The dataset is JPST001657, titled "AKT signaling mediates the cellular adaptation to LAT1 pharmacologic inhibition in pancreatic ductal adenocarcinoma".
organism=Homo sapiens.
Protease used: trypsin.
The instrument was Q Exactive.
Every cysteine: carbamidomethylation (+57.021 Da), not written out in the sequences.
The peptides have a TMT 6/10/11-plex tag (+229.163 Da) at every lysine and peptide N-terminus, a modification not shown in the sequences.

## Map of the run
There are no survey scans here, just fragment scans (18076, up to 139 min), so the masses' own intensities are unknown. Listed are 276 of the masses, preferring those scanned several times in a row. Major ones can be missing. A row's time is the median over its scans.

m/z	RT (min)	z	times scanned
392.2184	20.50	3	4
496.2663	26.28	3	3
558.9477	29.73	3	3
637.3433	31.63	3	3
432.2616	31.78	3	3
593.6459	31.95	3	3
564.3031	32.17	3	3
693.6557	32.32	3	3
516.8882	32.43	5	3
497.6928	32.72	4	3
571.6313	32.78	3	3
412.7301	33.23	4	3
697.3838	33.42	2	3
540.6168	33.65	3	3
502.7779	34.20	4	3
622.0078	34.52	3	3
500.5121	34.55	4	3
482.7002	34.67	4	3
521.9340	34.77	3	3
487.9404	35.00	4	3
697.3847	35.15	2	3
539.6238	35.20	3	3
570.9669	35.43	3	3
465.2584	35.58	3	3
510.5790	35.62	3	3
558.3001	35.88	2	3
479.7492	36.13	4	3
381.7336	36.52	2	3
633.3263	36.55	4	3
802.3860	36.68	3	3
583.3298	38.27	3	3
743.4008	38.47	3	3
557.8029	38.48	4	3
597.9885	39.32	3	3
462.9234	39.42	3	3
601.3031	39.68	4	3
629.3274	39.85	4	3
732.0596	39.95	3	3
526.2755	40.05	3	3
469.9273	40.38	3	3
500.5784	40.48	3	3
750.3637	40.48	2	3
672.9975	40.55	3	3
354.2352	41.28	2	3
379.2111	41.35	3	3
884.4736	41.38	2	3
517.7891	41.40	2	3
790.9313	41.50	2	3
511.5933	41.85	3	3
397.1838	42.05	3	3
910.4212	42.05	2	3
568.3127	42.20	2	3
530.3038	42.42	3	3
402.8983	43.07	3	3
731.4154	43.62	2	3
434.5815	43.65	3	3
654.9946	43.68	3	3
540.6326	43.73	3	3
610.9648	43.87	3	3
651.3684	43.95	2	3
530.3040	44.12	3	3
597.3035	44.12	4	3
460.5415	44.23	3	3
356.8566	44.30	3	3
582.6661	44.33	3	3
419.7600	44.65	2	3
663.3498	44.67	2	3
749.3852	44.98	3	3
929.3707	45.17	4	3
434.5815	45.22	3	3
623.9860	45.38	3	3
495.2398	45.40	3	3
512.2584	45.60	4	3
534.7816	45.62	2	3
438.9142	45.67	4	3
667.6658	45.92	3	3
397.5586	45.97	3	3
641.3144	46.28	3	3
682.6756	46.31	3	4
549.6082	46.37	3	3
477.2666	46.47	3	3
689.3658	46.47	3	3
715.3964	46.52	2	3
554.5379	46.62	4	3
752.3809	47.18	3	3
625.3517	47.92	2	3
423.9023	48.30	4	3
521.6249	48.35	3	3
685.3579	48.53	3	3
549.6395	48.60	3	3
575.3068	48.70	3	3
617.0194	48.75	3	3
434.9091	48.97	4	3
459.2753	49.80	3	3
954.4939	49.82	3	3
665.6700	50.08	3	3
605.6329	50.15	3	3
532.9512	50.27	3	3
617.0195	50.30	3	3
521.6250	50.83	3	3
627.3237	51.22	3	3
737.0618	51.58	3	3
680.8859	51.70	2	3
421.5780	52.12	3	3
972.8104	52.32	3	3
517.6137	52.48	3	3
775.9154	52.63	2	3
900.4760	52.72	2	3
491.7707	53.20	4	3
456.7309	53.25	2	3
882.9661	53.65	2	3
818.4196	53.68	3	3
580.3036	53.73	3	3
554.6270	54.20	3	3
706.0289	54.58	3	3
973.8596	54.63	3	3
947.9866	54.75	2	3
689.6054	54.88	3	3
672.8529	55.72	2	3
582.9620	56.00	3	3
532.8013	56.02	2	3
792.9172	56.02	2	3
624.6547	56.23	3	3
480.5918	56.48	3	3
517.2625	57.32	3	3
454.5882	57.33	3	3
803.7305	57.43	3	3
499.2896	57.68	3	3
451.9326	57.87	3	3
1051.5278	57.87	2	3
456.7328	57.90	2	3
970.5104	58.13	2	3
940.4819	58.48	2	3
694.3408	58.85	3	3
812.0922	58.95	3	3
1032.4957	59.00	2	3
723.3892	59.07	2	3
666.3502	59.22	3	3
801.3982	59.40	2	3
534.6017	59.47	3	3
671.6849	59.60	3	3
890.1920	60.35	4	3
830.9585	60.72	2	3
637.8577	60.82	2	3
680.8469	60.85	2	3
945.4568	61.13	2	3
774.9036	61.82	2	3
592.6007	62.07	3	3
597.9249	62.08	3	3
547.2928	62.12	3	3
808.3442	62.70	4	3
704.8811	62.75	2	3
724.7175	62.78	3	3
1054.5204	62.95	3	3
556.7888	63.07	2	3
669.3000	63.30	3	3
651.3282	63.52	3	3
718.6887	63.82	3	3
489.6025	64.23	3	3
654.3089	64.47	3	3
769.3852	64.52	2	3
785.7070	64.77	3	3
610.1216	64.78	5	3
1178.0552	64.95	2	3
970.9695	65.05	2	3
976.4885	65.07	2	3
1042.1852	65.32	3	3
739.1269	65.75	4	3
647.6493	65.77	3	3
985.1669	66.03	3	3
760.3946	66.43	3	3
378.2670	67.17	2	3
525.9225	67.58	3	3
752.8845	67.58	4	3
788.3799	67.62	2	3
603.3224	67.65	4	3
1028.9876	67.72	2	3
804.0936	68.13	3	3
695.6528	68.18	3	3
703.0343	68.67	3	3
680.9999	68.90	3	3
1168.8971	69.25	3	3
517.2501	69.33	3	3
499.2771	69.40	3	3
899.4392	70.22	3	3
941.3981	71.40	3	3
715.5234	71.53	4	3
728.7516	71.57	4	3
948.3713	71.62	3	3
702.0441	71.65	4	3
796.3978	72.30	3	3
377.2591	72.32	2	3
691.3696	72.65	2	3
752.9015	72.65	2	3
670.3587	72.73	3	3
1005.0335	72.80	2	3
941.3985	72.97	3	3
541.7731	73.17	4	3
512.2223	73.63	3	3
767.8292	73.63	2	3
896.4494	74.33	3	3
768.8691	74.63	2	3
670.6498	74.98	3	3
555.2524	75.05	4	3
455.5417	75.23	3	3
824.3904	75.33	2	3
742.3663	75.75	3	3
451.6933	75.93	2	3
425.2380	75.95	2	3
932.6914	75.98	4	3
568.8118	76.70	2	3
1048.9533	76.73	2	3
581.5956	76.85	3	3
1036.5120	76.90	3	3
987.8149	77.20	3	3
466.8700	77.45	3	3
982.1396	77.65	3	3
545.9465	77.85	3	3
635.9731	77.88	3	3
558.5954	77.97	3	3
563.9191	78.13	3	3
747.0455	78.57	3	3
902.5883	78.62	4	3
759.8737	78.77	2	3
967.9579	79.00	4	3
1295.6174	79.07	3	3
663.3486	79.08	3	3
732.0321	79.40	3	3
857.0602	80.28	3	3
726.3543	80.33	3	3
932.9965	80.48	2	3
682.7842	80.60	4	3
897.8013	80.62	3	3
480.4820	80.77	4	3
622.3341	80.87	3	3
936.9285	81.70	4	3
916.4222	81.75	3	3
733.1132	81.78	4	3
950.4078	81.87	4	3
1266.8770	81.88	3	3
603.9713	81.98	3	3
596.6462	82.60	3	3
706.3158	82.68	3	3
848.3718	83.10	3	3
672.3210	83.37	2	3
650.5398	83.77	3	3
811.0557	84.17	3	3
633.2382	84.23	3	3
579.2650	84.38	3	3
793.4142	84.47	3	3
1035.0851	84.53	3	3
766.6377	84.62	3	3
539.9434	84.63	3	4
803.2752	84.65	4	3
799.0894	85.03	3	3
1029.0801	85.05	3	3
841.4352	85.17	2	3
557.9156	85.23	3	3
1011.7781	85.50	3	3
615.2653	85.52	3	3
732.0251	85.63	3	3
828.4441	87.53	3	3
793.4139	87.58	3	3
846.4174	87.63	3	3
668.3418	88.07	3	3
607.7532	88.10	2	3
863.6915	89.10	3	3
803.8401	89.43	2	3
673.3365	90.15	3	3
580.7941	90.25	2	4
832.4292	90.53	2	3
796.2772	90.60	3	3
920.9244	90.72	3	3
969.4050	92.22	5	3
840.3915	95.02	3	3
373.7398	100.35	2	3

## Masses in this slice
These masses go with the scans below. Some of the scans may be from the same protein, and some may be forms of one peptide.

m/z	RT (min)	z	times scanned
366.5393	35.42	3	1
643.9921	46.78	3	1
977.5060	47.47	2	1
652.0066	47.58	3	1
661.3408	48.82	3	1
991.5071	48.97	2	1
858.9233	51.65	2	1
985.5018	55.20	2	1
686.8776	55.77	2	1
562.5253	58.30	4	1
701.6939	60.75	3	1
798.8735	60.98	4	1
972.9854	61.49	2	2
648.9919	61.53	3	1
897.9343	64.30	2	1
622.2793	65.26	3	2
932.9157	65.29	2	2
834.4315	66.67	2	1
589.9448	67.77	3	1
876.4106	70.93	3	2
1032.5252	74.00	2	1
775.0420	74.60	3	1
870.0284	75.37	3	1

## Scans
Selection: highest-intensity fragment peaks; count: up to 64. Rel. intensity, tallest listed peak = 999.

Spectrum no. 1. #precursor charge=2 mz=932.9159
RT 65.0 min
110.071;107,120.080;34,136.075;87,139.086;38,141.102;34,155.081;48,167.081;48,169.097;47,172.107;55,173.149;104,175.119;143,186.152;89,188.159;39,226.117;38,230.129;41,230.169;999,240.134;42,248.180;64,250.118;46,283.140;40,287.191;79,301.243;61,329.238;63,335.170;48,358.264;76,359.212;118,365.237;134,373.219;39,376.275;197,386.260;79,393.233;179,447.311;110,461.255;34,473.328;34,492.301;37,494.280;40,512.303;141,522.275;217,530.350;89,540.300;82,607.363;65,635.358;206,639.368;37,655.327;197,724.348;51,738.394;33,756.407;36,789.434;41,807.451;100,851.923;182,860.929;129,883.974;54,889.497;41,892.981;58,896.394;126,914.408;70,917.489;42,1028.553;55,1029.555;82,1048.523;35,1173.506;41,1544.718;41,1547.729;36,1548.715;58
Matched peaks:
ion	m/z
immonium F	120.080
immonium Y	136.075
cleaved tag	230.169
y1-H2O	358.264
a1	365.237
y1	376.275
b1	393.233
y2	447.311
a2	512.303
y3-CH4SO	530.350
b2	540.300
b3	655.327
b4-H3PO4	724.348
y5-CH4SO	807.451
b6-H3PO4	896.394
b8-H3PO4	1173.506
Leading candidate: YFDS[Phospho]GDYNM[Oxidation]AK
Probability: 85%
Runners-up: YFDSGDY[Phospho]NM[Oxidation]AK (10%)
The fragments leave the site open.
Protein: Alpha-endosulfine (ENSA, O43768) (or a close relative)

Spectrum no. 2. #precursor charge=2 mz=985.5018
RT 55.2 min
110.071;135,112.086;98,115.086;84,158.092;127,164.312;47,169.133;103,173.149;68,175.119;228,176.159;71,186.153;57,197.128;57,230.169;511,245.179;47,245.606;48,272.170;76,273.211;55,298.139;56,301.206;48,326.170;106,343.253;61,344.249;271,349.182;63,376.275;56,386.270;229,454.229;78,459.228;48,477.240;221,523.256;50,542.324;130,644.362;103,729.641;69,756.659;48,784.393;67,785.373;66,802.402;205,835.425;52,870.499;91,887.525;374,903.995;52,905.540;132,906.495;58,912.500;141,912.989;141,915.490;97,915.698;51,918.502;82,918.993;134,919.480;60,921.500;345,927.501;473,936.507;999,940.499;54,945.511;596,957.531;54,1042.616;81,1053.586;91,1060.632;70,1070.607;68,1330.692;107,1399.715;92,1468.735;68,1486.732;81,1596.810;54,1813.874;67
Matched peaks:
ion	m/z
immonium R-NH3	112.086
y1-NH3	158.092
y1	175.119
cleaved tag	230.169
internal-PVE	326.170
y3	349.182
b1	386.270
internal-PVEQ	454.229
y4-H2O	459.228
y4	477.240
b3-H3PO4	542.324
y7-H2O	784.393
y7-NH3	785.373
y7	802.402
y8	915.490
precursor-H3PO4^2+	936.507
b8-H3PO4	957.531
b9-H3PO4	1070.607
y13	1330.692
y14-H3PO4	1399.715
y15-H3PO4	1486.732
Leading candidate: RSS[Phospho]GTSGLLPVEQSSR
Probability: 85%
Runners-up: RS[Phospho]SGTSGLLPVEQSSR (10%)
The fragments leave the site open.
Protein: cGMP-inhibited 3',5'-cyclic phosphodiesterase 3B (PDE3B, Q13370)

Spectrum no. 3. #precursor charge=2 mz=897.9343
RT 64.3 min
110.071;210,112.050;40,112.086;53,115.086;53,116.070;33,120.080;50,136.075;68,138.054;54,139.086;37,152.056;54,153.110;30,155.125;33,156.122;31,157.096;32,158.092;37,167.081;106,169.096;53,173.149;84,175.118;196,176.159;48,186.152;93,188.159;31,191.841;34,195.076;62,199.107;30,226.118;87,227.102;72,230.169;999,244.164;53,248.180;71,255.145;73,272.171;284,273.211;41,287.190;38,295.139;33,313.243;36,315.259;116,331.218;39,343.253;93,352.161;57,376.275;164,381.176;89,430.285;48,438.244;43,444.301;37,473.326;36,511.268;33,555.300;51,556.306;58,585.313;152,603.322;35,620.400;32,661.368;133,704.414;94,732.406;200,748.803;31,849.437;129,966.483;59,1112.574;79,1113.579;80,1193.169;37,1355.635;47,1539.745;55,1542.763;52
Matched peaks:
ion	m/z
immonium R-NH3	112.086
immonium F	120.080
y1-NH3	158.092
y1	175.118
internal-GAP	226.118
cleaved tag	230.169
y2-NH3	255.145
y2	272.171
a1	315.259
b1	343.253
internal-PPAD	381.176
b2	430.285
y4-H3PO4	438.244
y5-H3PO4	585.313
b5	661.368
a6	704.414
b6	732.406
b10	1112.574
b10 isotope	1113.579
Leading candidate: LSSSGAPPADFPS[Phospho]PR
Probability: 99%
Runners-up: none
Protein: DNA helicase B (HELB, Q8NG08)

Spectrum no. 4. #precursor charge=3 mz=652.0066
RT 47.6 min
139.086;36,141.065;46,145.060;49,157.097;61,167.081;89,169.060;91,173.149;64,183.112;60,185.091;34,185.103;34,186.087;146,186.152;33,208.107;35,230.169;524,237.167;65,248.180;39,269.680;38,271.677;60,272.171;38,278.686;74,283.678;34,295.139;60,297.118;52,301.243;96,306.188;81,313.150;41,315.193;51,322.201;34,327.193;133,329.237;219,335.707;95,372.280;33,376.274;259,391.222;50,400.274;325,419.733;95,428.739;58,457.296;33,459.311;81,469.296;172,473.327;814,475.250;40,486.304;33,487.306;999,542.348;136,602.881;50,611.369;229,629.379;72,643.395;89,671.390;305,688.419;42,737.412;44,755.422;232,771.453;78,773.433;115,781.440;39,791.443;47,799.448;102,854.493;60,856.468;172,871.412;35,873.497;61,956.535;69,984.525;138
Matched peaks:
ion	m/z
internal-GS	145.060
internal-VG	157.097
internal-SP-H2O	167.081
internal-SP	185.091
internal-QG	186.087
cleaved tag	230.169
y2^2+	237.167
y3-H3PO4^2+	271.677
internal-PSQ-H2O	295.139
a1	301.243
internal-PSQ	313.150
y4-H3PO4^2+	315.193
b1	329.237
a2	372.280
y1	376.274
b2	400.274
a3	459.311
b3-H2O	469.296
y2	473.327
b3	487.306
y3-H3PO4	542.348
y4-H3PO4	629.379
a5	643.395
b5	671.390
a6	771.453
y6-H3PO4	773.433
b6-H2O	781.440
b6	799.448
b7	856.468
y6	871.412
a8	956.535
b8	984.525
Leading candidate: VASPSQGQVGSSS[Phospho]PK
Probability: 98%
Runners-up: none
Protein: Plakophilin-4 (PKP4, Q99569)

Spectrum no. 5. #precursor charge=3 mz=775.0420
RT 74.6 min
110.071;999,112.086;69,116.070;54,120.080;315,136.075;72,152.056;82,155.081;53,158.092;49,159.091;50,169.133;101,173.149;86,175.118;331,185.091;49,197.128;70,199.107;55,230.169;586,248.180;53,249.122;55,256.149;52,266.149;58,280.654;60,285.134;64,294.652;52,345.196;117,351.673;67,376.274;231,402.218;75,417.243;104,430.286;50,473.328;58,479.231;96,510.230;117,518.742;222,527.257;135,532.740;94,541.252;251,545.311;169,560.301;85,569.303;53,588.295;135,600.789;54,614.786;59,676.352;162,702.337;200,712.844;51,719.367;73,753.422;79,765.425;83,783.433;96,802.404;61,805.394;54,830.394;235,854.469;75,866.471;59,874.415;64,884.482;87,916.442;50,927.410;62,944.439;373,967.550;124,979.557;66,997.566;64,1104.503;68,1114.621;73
Matched peaks:
ion	m/z
immonium H	110.071
immonium R-NH3	112.086
immonium F	120.080
y1-NH3	158.092
immonium W	159.091
internal-PV-CO	169.133
y1	175.118
internal-PV	197.128
cleaved tag	230.169
internal-HF	285.134
y5-NH3^2+	294.652
b1	345.196
b2	402.218
y3	417.243
b7-NH3^2+	532.740
b7^2+	541.252
a3	560.301
b3	588.295
b8^2+	614.786
b4	702.337
b10-H3PO4^2+	712.844
y7-H2O	783.433
a5	802.404
b5	830.394
y8-H3PO4	884.482
a6	916.442
b6-NH3	927.410
b6	944.439
y9-H3PO4	997.566
Leading candidate: DGWNQNHFIT[Phospho]PVSTLER
Probability: 60%
Runners-up: DGWNQNHFITPVS[Phospho]TLER (20%); DGWNQNHFITPVST[Phospho]LER (20%)
The fragments leave the site open.
Protein: Plakophilin-4 (PKP4, Q99569)

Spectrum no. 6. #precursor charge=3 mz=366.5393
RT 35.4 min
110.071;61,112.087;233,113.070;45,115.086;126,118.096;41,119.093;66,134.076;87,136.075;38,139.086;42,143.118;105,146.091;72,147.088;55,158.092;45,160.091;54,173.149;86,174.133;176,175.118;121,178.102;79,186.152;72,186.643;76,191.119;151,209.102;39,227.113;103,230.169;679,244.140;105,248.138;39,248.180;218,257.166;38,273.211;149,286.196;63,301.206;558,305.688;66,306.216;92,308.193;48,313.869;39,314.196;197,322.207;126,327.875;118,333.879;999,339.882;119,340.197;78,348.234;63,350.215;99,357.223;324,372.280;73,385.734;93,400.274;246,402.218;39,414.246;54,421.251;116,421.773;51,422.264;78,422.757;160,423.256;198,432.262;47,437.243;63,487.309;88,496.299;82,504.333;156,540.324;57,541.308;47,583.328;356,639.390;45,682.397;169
Matched peaks:
ion	m/z
immonium R-NH3	112.087
y1-NH3	158.092
y1	175.118
cleaved tag	230.169
y2-H3PO4	244.140
y4-H3PO4^2+	257.166
a1	273.211
b1	301.206
b4^2+	322.207
precursor-H3PO4^3+	333.879
y6-H3PO4^2+	350.215
y3-H3PO4	357.223
a2	372.280
b2	400.274
b3	487.309
Leading candidate: AVSRLS[Phospho]R
Probability: 99%
Runners-up: none
Protein: AP-2 complex subunit alpha-1 (AP2A1, O95782) (or a close relative)

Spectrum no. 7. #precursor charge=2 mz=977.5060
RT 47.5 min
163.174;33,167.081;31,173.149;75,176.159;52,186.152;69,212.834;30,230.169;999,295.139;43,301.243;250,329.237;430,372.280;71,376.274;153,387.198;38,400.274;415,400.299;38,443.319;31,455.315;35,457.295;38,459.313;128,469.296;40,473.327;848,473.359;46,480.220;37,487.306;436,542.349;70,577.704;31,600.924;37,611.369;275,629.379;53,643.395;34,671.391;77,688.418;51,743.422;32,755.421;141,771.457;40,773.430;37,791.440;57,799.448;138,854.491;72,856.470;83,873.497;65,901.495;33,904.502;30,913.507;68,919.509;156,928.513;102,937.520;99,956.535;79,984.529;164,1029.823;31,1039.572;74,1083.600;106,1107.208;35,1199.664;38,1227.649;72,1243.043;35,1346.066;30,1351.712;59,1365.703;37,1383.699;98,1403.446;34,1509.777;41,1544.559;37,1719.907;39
Same neutral mass as scan 4, in a different charge state and at about the same time. The peaks in common include scan 4's b2, b3, b5, b6, b7, b8, y1 and y2.
Matched peaks:
ion	m/z
cleaved tag	230.169
a1	301.243
b1	329.237
a2	372.280
y1	376.274
b2	400.274
y2-H2O	455.315
a3	459.313
b3-H2O	469.296
y2	473.327
b3	487.306
y3-H3PO4	542.349
y4-H3PO4	629.379
a5	643.395
b5	671.391
a6	771.457
y6-H3PO4	773.430
b6	799.448
b7	856.470
precursor-H3PO4^2+	928.513
a8	956.535
b8	984.529
b9	1083.600
b11	1227.649
b13-H3PO4	1383.699
Leading candidate: VASPSQGQVGSSS[Phospho]PK
Probability: 95%
Runners-up: none
Protein: Plakophilin-4 (PKP4, Q99569)

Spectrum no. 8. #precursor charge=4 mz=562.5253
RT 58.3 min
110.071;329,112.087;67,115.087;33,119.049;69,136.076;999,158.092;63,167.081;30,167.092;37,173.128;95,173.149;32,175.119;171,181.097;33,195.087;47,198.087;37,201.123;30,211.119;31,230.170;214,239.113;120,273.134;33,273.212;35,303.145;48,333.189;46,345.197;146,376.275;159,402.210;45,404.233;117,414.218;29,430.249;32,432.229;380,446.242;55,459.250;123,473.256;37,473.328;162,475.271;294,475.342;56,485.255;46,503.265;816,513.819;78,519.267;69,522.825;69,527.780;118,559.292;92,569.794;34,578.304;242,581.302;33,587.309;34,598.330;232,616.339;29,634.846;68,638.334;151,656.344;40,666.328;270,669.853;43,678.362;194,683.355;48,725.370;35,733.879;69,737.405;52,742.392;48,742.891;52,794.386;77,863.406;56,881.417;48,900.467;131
Matched peaks:
ion	m/z
immonium H	110.071
immonium R-NH3	112.087
immonium Y	136.076
y1-NH3	158.092
internal-SI-CO	173.128
y1	175.119
internal-SI	201.123
internal-TH-CO	211.119
cleaved tag	230.170
internal-TH	239.113
y3	333.189
b1	345.197
y4-H3PO4	402.210
a2	404.233
b2-H2O	414.218
b2	432.229
y8-H3PO4^2+	459.250
a3	475.271
b3-H2O	485.255
b3	503.265
y9-H3PO4^2+	527.780
y10-H3PO4^2+	578.304
y6-H3PO4	598.330
y11-H3PO4^2+	634.846
a4	638.334
b4	666.328
y12-H3PO4^2+	678.362
y13-H3PO4^2+	742.392
y13-H3PO4^2+ isotope	742.891
b5	794.386
b6-H2O	863.406
b6	881.417
Leading candidate: DSAYQSITHYRPVS[Phospho]ASR
Probability: 98%
Runners-up: none
Protein: Emerin (EMD, P50402)

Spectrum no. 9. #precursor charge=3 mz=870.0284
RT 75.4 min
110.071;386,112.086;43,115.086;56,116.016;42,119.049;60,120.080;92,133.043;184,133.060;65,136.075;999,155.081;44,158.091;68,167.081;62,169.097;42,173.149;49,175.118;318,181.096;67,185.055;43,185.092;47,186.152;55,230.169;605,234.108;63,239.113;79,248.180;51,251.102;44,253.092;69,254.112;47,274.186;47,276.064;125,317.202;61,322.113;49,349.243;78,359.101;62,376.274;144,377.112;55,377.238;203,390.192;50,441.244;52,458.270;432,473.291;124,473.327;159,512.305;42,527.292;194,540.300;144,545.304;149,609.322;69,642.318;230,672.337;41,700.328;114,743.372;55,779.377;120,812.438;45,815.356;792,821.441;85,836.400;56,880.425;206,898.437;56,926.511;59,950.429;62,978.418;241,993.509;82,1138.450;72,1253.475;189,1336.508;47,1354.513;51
Matched peaks:
ion	m/z
immonium H	110.071
immonium R-NH3	112.086
immonium F	120.080
immonium C(cam)	133.043
immonium Y	136.075
y1-NH3	158.091
internal-PS-H2O	167.081
y1	175.118
internal-PS	185.092
cleaved tag	230.169
internal-TH	239.113
internal-HD	253.092
y2	274.186
internal-CD	276.064
a1	349.243
internal-CDT-H2O	359.101
internal-CDT	377.112
b1	377.238
y7-H3PO4^2+	390.192
y4-NH3	441.244
y4	458.270
a2	512.305
y5-H3PO4	527.292
b2	540.300
y6-H3PO4	642.318
a3	672.337
b3	700.328
y7-H3PO4	779.377
b4	815.356
y8-H3PO4	880.425
a5	950.429
b5	978.418
y9-H3PO4	993.509
b6	1138.450
b7	1253.475
b8-H2O	1336.508
b8	1354.513
Leading candidate: FYCDYCDTYLTHDS[Phospho]PSVR
Probability: 99%
Runners-up: none
Protein: U1 small nuclear ribonucleoprotein C (SNRPC, P09234)

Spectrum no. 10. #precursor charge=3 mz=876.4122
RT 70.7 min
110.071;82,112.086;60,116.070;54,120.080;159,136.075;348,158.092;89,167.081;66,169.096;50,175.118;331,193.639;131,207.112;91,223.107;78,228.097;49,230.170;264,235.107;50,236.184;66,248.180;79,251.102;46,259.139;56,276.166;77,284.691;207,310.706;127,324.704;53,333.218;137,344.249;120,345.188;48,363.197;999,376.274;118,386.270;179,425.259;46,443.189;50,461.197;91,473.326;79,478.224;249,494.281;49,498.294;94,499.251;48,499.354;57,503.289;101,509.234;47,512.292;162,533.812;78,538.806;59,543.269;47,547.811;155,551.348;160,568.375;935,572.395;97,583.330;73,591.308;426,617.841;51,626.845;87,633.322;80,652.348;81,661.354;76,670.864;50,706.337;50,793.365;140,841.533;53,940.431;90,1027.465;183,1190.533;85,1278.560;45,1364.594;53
Matched peaks:
ion	m/z
immonium R-NH3	112.086
immonium F	120.080
immonium Y	136.075
y1-NH3	158.092
y1	175.118
b1^2+	193.639
internal-SF-CO	207.112
internal-YS-CO	223.107
cleaved tag	230.170
internal-SF	235.107
internal-YS	251.102
y2-NH3	259.139
y2	276.166
b3-H2O^2+	284.691
b4-H2O^2+	333.218
y3-H2O	345.188
y3	363.197
b1	386.270
b6-H2O^2+	425.259
y4-NH3	461.197
y4	478.224
b2	499.354
b8-H2O^2+	512.292
b9-H2O^2+	547.811
b3-H2O	568.375
b10-H2O^2+	583.330
y5	591.308
b11-H2O^2+	626.845
y6	706.337
y7	793.365
y8	940.431
y9	1027.465
y10	1190.533
Leading candidate: RLSPPSSSAASS[Phospho]YSFSDLN[Deamidated]STR
Probability: 45%
Runners-up: none
Protein: Emerin (EMD, P50402), if the peptide is right

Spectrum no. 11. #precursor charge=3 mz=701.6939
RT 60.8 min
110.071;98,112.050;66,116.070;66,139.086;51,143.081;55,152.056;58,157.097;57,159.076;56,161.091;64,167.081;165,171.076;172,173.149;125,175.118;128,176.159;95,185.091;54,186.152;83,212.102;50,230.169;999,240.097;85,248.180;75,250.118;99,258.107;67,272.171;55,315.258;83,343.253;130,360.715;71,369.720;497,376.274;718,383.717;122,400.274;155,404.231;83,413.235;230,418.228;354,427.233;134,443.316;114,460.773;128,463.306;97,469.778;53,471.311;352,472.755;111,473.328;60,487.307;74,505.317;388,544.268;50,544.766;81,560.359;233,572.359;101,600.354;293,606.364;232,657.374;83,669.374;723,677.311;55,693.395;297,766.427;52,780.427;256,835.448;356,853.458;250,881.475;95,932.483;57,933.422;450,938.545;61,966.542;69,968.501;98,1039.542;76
Matched peaks:
ion	m/z
internal-PS-CO	157.097
internal-AS	159.076
internal-PS-H2O	167.081
internal-PS	185.091
cleaved tag	230.169
internal-GAE-H2O	240.097
internal-GAE	258.107
a1	315.258
b1	343.253
y1	376.274
b2	400.274
a3	443.316
b3	471.311
y2-H2O	487.307
y2	505.317
a4	572.359
b4	600.354
y3	606.364
b5-H3PO4	669.374
y4	693.395
b6-H3PO4	766.427
y5	780.427
b7-H3PO4	853.458
y6	881.475
b7-H2O	933.422
b8-H3PO4	966.542
y7	968.501
y8	1039.542
Leading candidate: LGAES[Phospho]PSIASTSSTEK
Probability: 99%
Runners-up: none
Protein: Plakophilin-4 (PKP4, Q99569)

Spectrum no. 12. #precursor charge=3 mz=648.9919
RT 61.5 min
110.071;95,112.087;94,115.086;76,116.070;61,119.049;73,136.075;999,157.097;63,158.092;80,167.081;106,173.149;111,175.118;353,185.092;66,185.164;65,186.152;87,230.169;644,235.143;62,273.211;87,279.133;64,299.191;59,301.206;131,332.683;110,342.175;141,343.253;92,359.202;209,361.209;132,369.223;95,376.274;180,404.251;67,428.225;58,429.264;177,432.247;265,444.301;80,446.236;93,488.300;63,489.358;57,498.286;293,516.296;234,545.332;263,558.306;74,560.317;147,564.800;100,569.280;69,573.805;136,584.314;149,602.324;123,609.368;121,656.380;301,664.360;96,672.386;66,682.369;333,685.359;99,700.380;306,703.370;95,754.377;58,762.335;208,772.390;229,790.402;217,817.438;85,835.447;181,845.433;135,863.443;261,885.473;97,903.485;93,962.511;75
Matched peaks:
ion	m/z
immonium R-NH3	112.087
immonium Y	136.075
internal-GV	157.097
y1-NH3	158.092
internal-SP-H2O	167.081
y1	175.118
internal-SP	185.092
cleaved tag	230.169
a1	273.211
b1	301.206
y3-NH3	342.175
y3	359.202
y4-H2O	428.225
b2	429.264
y4	446.236
a3	488.300
b3-H2O	498.286
b3	516.296
y6-H2O	584.314
y6	602.324
a5	672.386
b5-H2O	682.369
y7-H2O	685.359
b5	700.380
y7	703.370
y8-H3PO4	772.390
a6	835.447
b6-H2O	845.433
b6	863.443
y9-H3PO4	885.473
b7	962.511
Leading candidate: AQSPSYVIS[Phospho]TGVSPSR
Probability: 75%
Runners-up: AQSPSYVIST[Phospho]GVSPSR (15%); AQSPSYVISTGVS[Phospho]PSR (5%)
The fragments leave the site open.
Protein: Plakophilin-4 (PKP4, Q99569)

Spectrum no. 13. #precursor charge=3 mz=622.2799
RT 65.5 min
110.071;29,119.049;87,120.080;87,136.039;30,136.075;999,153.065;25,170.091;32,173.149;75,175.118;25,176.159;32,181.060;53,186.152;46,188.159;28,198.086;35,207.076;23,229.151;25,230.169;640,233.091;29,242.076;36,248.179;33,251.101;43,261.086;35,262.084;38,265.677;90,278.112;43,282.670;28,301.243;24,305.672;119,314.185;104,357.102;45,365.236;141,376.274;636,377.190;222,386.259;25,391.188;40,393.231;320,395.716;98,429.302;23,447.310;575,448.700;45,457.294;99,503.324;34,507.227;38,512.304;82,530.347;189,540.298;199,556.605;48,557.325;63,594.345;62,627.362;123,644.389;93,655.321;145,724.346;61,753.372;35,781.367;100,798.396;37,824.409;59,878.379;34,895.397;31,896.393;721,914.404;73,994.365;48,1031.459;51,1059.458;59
Same neutral mass as scan 1, at another charge and at about the same time. Shared peaks include scan 1's b1, b2, b3, y1 and y2.
Matched peaks:
ion	m/z
immonium F	120.080
immonium Y	136.075
cleaved tag	230.169
internal-NM[Oxidation]	262.084
internal-YN	278.112
a1	365.236
y1	376.274
b1	393.231
y2-H2O	429.302
y2	447.310
a2	512.304
y3-CH4SO	530.347
b2	540.298
y3	594.345
y4-CH4SO	644.389
b3	655.321
b4-H3PO4	724.346
b5-H3PO4	781.367
b6-H3PO4	896.393
b6	994.365
b7-H3PO4	1059.458
Leading candidate: YFDS[Phospho]GDYNM[Oxidation]AK
Probability: 99%
Runners-up: none
Protein: Alpha-endosulfine (ENSA, O43768) (or a close relative)

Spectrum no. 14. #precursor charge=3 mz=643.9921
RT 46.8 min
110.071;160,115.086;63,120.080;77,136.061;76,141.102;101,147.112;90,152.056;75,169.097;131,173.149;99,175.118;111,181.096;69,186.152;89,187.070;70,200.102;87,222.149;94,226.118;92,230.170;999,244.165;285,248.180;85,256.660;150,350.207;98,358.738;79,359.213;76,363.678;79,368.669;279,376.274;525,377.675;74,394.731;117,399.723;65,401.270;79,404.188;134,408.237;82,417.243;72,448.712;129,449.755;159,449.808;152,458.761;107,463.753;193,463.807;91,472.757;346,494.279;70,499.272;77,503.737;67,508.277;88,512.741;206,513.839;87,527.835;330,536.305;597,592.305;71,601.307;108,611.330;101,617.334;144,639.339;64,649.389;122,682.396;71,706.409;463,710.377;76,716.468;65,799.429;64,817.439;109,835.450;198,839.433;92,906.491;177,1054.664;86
Matched peaks:
ion	m/z
internal-EG	187.070
internal-AQ	200.102
b2^2+	222.149
cleaved tag	230.170
b3-H3PO4^2+	256.660
b5-H2O^2+	368.669
y1	376.274
b5^2+	377.675
b7-H3PO4^2+	399.723
b6-H2O^2+	404.188
b7^2+	448.712
b8-H3PO4^2+	463.753
b9-H3PO4^2+	499.272
b8-H2O^2+	503.737
b8^2+	512.741
y2	536.305
b11-H3PO4^2+	592.305
precursor-H3PO4^3+	611.330
y3	649.389
y4	706.409
y5-H2O	817.439
y5	835.450
y6	906.491
Leading candidate: GRS[Phospho]GSAAQAEGLCK
Probability: 85%
Runners-up: GRSGS[Phospho]AAQAEGLCK (15%)
The fragments leave the site open.
Protein: Dol-P-Man:Man(5)GlcNAc(2)-PP-Dol alpha-1,3-mannosyltransferase (ALG3, Q92685)

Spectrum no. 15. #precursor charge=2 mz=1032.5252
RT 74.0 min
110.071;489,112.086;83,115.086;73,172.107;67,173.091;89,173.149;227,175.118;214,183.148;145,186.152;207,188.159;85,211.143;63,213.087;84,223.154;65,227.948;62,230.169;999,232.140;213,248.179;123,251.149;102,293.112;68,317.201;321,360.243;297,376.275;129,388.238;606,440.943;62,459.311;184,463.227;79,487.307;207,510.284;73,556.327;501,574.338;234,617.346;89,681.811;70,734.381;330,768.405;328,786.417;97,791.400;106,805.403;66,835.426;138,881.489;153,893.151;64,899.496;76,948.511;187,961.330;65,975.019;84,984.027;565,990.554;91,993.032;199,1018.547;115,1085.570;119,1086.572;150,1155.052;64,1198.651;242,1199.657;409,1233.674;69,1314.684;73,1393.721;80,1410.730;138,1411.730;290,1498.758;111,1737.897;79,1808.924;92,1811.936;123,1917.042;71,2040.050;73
Matched peaks:
ion	m/z
immonium H	110.071
immonium R-NH3	112.086
y1	175.118
internal-PI-CO	183.148
internal-PI	211.143
internal-PD	213.087
internal-LH-CO	223.154
cleaved tag	230.169
y2	232.140
internal-LH	251.149
internal-YE	293.112
b1	317.201
a2	360.243
b2	388.238
a3	459.311
internal-PDLH	463.227
b3	487.307
b4-H3PO4	556.327
y6	734.381
b6-H3PO4	768.405
y7	835.426
b7-H3PO4	881.489
y8	948.511
b8-H3PO4	1018.547
y9	1085.570
y9 isotope	1086.572
y10	1198.651
y12	1410.730
Leading candidate: SAVS[Phospho]PDLHITPIYEGR
Probability: 99%
Runners-up: none
Protein: Plakophilin-4 (PKP4, Q99569)

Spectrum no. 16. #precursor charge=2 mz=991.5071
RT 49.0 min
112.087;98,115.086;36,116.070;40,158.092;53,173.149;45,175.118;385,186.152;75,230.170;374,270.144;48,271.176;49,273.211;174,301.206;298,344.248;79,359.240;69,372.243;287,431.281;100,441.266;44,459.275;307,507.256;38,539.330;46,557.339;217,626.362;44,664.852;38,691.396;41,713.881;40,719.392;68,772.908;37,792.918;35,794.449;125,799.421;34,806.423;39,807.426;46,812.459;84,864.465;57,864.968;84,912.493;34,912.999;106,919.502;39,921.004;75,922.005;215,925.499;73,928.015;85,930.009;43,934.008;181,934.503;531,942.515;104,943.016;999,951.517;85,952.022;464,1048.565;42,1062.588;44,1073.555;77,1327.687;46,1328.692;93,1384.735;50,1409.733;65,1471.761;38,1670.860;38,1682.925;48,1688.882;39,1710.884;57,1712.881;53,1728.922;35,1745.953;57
Matched peaks:
ion	m/z
immonium R-NH3	112.087
y1-NH3	158.092
y1	175.118
cleaved tag	230.170
internal-PTA	270.144
y2-NH3	271.176
a1	273.211
b1	301.206
a2	344.248
y3	359.240
b2	372.243
a3	431.281
b3-H2O	441.266
b3	459.275
y5-H2O	539.330
y5	557.339
y6-H3PO4	626.362
y12-H3PO4^2+	664.852
a5	691.396
b5	719.392
y8-H3PO4	794.449
b6	806.423
precursor-H3PO4^2+	942.515
b8-NH3	1073.555
b11-H3PO4	1327.687
y12-H3PO4	1328.692
Leading candidate: AASPYSQRPAS[Phospho]PTAIR
Probability: 99%
Runners-up: none
Protein: Plakophilin-4 (PKP4, Q99569)

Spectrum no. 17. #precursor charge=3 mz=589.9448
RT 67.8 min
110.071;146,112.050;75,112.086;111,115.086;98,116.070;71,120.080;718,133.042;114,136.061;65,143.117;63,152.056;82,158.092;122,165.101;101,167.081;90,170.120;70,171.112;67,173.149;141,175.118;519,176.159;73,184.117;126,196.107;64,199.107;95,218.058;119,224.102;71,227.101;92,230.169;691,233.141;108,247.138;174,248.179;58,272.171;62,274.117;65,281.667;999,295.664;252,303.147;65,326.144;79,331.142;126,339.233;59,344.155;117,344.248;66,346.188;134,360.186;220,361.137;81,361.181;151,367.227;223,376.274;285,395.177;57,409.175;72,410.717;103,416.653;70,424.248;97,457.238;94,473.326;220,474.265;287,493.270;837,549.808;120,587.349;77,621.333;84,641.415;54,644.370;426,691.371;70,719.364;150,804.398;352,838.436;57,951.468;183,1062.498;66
Matched peaks:
ion	m/z
immonium H	110.071
immonium R-NH3	112.086
immonium F	120.080
immonium C(cam)	133.042
internal-GI-CO	143.117
y1-NH3	158.092
internal-GI	171.112
y1	175.118
b1^2+	184.117
internal-PE-CO	199.107
internal-CG	218.058
internal-PE	227.101
cleaved tag	230.169
b3-H3PO4^2+	247.138
b4-H3PO4^2+	295.664
internal-CGI	331.142
a1	339.233
y3-NH3	344.155
b5-H3PO4^2+	360.186
y3	361.181
b1	367.227
b5^2+	409.175
b2	424.248
y4-NH3	457.238
y4	474.265
b3-H3PO4	493.270
y5	587.349
y6	644.370
b5-H3PO4	719.364
y7	804.398
y8	951.468
y9-H2O	1062.498
Leading candidate: HGS[Phospho]PEFCGILGER
Probability: 90%
Runners-up: none
Protein: SH2 domain-containing adapter protein B (SHB, Q15464)

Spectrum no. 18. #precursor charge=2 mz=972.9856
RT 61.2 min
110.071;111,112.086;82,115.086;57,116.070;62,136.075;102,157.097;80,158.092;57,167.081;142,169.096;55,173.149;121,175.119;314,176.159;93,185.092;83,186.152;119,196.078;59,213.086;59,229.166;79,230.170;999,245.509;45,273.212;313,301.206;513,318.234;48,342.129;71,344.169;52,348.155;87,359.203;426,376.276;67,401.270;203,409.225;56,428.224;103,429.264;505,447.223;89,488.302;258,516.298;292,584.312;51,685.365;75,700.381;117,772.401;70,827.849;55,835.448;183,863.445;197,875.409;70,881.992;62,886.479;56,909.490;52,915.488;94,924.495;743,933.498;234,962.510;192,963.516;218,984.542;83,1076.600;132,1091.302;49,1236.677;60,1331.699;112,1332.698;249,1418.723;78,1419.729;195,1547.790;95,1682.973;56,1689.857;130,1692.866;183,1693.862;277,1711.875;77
Matched peaks:
ion	m/z
immonium R-NH3	112.086
immonium Y	136.075
internal-GV	157.097
y1-NH3	158.092
internal-SP-H2O	167.081
y1	175.119
internal-SP	185.092
cleaved tag	230.170
a1	273.212
b1	301.206
internal-PSY	348.155
y3	359.203
a2	401.270
y4-H3PO4	428.224
b2	429.264
internal-PSYV	447.223
a3	488.302
b3	516.298
y6-H3PO4	584.312
y7-H3PO4	685.365
b5	700.381
a6	835.448
b6	863.445
b7	962.510
b7 isotope	963.516
y10-H3PO4	984.542
y13-H3PO4	1331.699
y14-H3PO4	1418.723
Leading candidate: AQSPSYVISTGVS[Phospho]PSR
Probability: 98%
Runners-up: none
Protein: Plakophilin-4 (PKP4, Q99569)

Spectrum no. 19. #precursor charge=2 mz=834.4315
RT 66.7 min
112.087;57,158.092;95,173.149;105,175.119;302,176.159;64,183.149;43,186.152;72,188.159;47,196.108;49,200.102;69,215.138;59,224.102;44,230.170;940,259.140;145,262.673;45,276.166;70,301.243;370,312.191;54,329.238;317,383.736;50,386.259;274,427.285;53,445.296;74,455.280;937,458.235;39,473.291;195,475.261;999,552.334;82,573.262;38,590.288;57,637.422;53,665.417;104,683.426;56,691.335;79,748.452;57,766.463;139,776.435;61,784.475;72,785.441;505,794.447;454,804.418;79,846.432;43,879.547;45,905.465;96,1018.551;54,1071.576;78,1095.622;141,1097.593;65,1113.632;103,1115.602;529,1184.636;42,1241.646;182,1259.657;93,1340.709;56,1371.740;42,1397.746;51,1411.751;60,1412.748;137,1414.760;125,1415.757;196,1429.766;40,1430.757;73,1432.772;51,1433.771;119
Matched peaks:
ion	m/z
immonium R-NH3	112.087
y1-NH3	158.092
y1	175.119
internal-AQ	200.102
internal-LT	215.138
cleaved tag	230.170
y2-NH3	259.140
y2	276.166
a1	301.243
internal-PLT	312.191
b1	329.238
b2	386.259
b3-H3PO4	455.280
y4-NH3	458.235
y4	475.261
b4-H3PO4	552.334
y5-NH3	573.262
y5	590.288
b5-H3PO4	665.417
y6	691.335
b6-H3PO4	766.463
precursor-H3PO4^2+	785.441
y7	804.418
b6-H2O	846.432
b7-H3PO4	879.547
y8	905.465
y9	1018.551
b9-H3PO4	1095.622
y10-H2O	1097.593
y10	1115.602
y12-H3PO4	1241.646
Leading candidate: VGS[Phospho]PLTLTDAQTR
Probability: 99%
Runners-up: none
Protein: Plakophilin-4 (PKP4, Q99569)

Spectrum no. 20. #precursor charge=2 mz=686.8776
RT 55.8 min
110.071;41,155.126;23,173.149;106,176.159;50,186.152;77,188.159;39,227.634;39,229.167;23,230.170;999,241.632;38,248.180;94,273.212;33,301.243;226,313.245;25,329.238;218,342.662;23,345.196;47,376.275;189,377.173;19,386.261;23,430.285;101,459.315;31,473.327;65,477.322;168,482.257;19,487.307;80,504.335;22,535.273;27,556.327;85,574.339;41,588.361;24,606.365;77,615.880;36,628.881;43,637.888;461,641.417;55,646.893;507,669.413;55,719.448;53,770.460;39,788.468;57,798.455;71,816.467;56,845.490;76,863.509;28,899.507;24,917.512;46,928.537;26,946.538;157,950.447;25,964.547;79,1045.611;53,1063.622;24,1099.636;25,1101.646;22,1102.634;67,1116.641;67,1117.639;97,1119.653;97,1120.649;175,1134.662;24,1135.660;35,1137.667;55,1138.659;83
Matched peaks:
ion	m/z
cleaved tag	230.170
a1	301.243
b1	329.238
y1	376.275
b2	430.285
a3	459.315
y2	477.322
b3	487.307
b4-H3PO4	556.327
y3	606.365
precursor-H3PO4^2+	637.888
b5-H3PO4	669.413
y4	719.448
y5-H3PO4	788.468
b6-H3PO4	798.455
y6-H3PO4	845.490
b7-H3PO4	899.507
y7-H3PO4	946.538
Leading candidate: VTGS[Phospho]LETK
Probability: 99%
Runners-up: none
Protein: Non-selective voltage-gated ion channel VDAC1 (VDAC1, P21796)

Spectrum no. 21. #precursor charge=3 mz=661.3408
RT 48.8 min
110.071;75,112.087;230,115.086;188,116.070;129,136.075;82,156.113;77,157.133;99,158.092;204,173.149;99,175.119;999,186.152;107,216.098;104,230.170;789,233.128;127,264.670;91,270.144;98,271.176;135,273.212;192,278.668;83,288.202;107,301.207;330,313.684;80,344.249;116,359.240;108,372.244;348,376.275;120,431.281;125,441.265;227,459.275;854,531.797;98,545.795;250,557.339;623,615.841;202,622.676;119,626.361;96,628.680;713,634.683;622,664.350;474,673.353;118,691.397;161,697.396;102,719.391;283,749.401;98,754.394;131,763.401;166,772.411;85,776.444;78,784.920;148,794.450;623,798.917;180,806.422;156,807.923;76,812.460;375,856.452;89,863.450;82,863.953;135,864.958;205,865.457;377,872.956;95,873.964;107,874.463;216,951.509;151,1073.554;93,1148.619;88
The same neutral mass as scan 16, at another charge and at about the same time. Shared peaks include scan 16's b1, b2, b3, b5, b6, y1, y3 and y5.
Matched peaks:
ion	m/z
immonium R-NH3	112.087
immonium Y	136.075
y1-NH3	158.092
y1	175.119
internal-SQ	216.098
cleaved tag	230.170
internal-PTA	270.144
y2-NH3	271.176
a1	273.212
y2	288.202
b1	301.207
y6-H3PO4^2+	313.684
a2	344.249
y3	359.240
b2	372.244
a3	431.281
b3-H2O	441.265
b3	459.275
b8^2+	545.795
y5	557.339
y6-H3PO4	626.361
precursor-H3PO4^3+	628.680
b11-H3PO4^2+	664.350
a5	691.397
y7-H3PO4	697.396
b5	719.391
b13-H3PO4^2+	763.401
y8-H3PO4	794.450
b14-H3PO4^2+	798.917
b6	806.422
b8-NH3	1073.554
Leading candidate: AASPYSQRPAS[Phospho]PTAIR
Probability: 99%
Runners-up: none
Protein: Plakophilin-4 (PKP4, Q99569)

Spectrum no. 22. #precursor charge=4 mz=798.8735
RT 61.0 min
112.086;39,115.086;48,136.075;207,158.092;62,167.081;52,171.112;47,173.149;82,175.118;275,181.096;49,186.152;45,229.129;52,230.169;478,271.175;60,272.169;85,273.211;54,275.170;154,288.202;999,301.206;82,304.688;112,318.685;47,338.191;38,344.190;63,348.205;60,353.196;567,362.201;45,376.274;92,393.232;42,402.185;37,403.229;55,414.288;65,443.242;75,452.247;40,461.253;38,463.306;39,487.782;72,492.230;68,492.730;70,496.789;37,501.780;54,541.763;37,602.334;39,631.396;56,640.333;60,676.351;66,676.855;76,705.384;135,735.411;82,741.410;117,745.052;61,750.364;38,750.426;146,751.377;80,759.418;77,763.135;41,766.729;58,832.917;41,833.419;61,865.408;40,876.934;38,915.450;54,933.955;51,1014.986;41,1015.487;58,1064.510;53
Matched peaks:
ion	m/z
immonium R-NH3	112.086
immonium Y	136.075
y1-NH3	158.092
y1	175.118
cleaved tag	230.169
y2-NH3	271.175
b2^2+	275.170
y2	288.202
b3^2+	318.685
b4-H3PO4^2+	353.196
b1	393.232
b4^2+	402.185
y3	403.229
b6-H3PO4^2+	452.247
b6-H2O^2+	492.230
b6-H2O^2+ isotope	492.730
b7-H3PO4^2+	501.780
b7-H2O^2+	541.763
internal-DKE	602.334
b9-H3PO4^2+	640.333
b4-H3PO4	705.384
Leading candidate: YRSS[Phospho]PTVYNSPTDKEDYM[Oxidation]TDLR
Probability: 85%
Runners-up: none
Protein: Transmembrane protein 209 (TMEM209, Q96SK2)

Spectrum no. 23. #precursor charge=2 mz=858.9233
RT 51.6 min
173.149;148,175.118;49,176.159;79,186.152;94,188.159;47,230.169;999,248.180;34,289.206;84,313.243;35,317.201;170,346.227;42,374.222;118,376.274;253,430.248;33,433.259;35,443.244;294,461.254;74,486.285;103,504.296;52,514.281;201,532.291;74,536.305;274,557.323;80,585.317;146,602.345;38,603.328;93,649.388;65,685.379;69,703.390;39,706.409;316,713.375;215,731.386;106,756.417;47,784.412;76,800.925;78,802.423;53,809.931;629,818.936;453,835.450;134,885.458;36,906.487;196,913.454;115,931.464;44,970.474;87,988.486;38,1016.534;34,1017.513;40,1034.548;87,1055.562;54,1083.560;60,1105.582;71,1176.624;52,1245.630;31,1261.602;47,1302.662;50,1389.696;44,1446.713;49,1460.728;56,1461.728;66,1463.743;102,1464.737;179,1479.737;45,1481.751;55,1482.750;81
Against scan 14, this peptide measures about 213.12 Da lighter. Recurring here: that scan's y1, y2, y3, y4, y5 and y6.
Matched peaks:
ion	m/z
cleaved tag	230.169
a1	289.206
b1	317.201
a2	346.227
b2	374.222
y1	376.274
b3-H3PO4	443.244
b4-H3PO4	514.281
y2	536.305
b5-H3PO4	585.317
y3	649.388
y4	706.409
b6-H3PO4	713.375
b7-H3PO4	784.412
precursor-H3PO4^2+	809.931
y5	835.450
y6	906.487
b8-H3PO4	913.454
b9-H3PO4	970.474
y7-H2O	1016.534
y7-NH3	1017.513
y7	1034.548
b10-H3PO4	1083.560
y8	1105.582
y9	1176.624
y10-H3PO4	1245.630
y11-H3PO4	1302.662
Leading candidate: SGS[Phospho]AAQAEGLCK
Probability: 99%
Runners-up: none
Protein: Dol-P-Man:Man(5)GlcNAc(2)-PP-Dol alpha-1,3-mannosyltransferase (ALG3, Q92685)

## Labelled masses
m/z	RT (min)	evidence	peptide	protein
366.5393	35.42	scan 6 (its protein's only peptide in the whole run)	AVSRLS[Phospho]R	AP2A1 (or a close relative) (rests on one peptide)
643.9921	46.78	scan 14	GRS[Phospho]GSAAQAEGLCK (site uncertain)	ALG3
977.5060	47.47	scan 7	VASPSQGQVGSSS[Phospho]PK	PKP4
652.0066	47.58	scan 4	VASPSQGQVGSSS[Phospho]PK	PKP4
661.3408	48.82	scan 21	AASPYSQRPAS[Phospho]PTAIR	PKP4
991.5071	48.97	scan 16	AASPYSQRPAS[Phospho]PTAIR	PKP4
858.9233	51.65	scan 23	SGS[Phospho]AAQAEGLCK	ALG3
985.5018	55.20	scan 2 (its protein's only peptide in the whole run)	RSS[Phospho]GTSGLLPVEQSSR (site uncertain)	PDE3B (rests on one peptide)
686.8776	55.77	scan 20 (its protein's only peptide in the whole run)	VTGS[Phospho]LETK	VDAC1 (rests on one peptide)
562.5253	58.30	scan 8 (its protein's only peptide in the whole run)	DSAYQSITHYRPVS[Phospho]ASR	EMD (rests on one peptide)
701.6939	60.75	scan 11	LGAES[Phospho]PSIASTSSTEK	PKP4
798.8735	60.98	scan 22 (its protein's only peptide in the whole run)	YRSS[Phospho]PTVYNSPTDKEDYM[Oxidation]TDLR	TMEM209 (rests on one peptide)
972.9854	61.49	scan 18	AQSPSYVISTGVS[Phospho]PSR	PKP4
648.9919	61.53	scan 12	AQSPSYVIS[Phospho]TGVSPSR (site uncertain)	PKP4
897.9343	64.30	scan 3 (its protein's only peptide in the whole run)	LSSSGAPPADFPS[Phospho]PR	HELB (rests on one peptide)
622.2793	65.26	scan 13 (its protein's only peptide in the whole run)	YFDS[Phospho]GDYNM[Oxidation]AK	ENSA (or a close relative) (rests on one peptide)
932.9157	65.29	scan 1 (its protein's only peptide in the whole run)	YFDS[Phospho]GDYNM[Oxidation]AK (site uncertain)	ENSA (or a close relative) (rests on one peptide)
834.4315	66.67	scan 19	VGS[Phospho]PLTLTDAQTR	PKP4
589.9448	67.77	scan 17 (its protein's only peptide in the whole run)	HGS[Phospho]PEFCGILGER	SHB (rests on one peptide)
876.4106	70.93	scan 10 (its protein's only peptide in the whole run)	RLSPPSSSAASS[Phospho]YSFSDLN[Deamidated]STR (only a guess)	EMD, if the peptide is right (rests on one peptide)
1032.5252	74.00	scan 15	SAVS[Phospho]PDLHITPIYEGR	PKP4
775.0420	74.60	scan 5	DGWNQNHFIT[Phospho]PVSTLER (site uncertain)	PKP4
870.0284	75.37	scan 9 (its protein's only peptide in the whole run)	FYCDYCDTYLTHDS[Phospho]PSVR	SNRPC (rests on one peptide)

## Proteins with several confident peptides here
- Scans 4, 5, 7, 11, 12, 15, 16, 18, 19 and 21: 7 peptides of Plakophilin-4 (PKP4, Q99569). These scans cover residues 71-86, 219-234, 271-286, 312-339, 403-418 and 1004-1020 of its 1192 residues.
- Scans 14 and 23: 2 peptides of Dol-P-Man:Man(5)GlcNAc(2)-PP-Dol alpha-1,3-mannosyltransferase (ALG3, Q92685). These scans cover residues 9-22 of its 438 residues.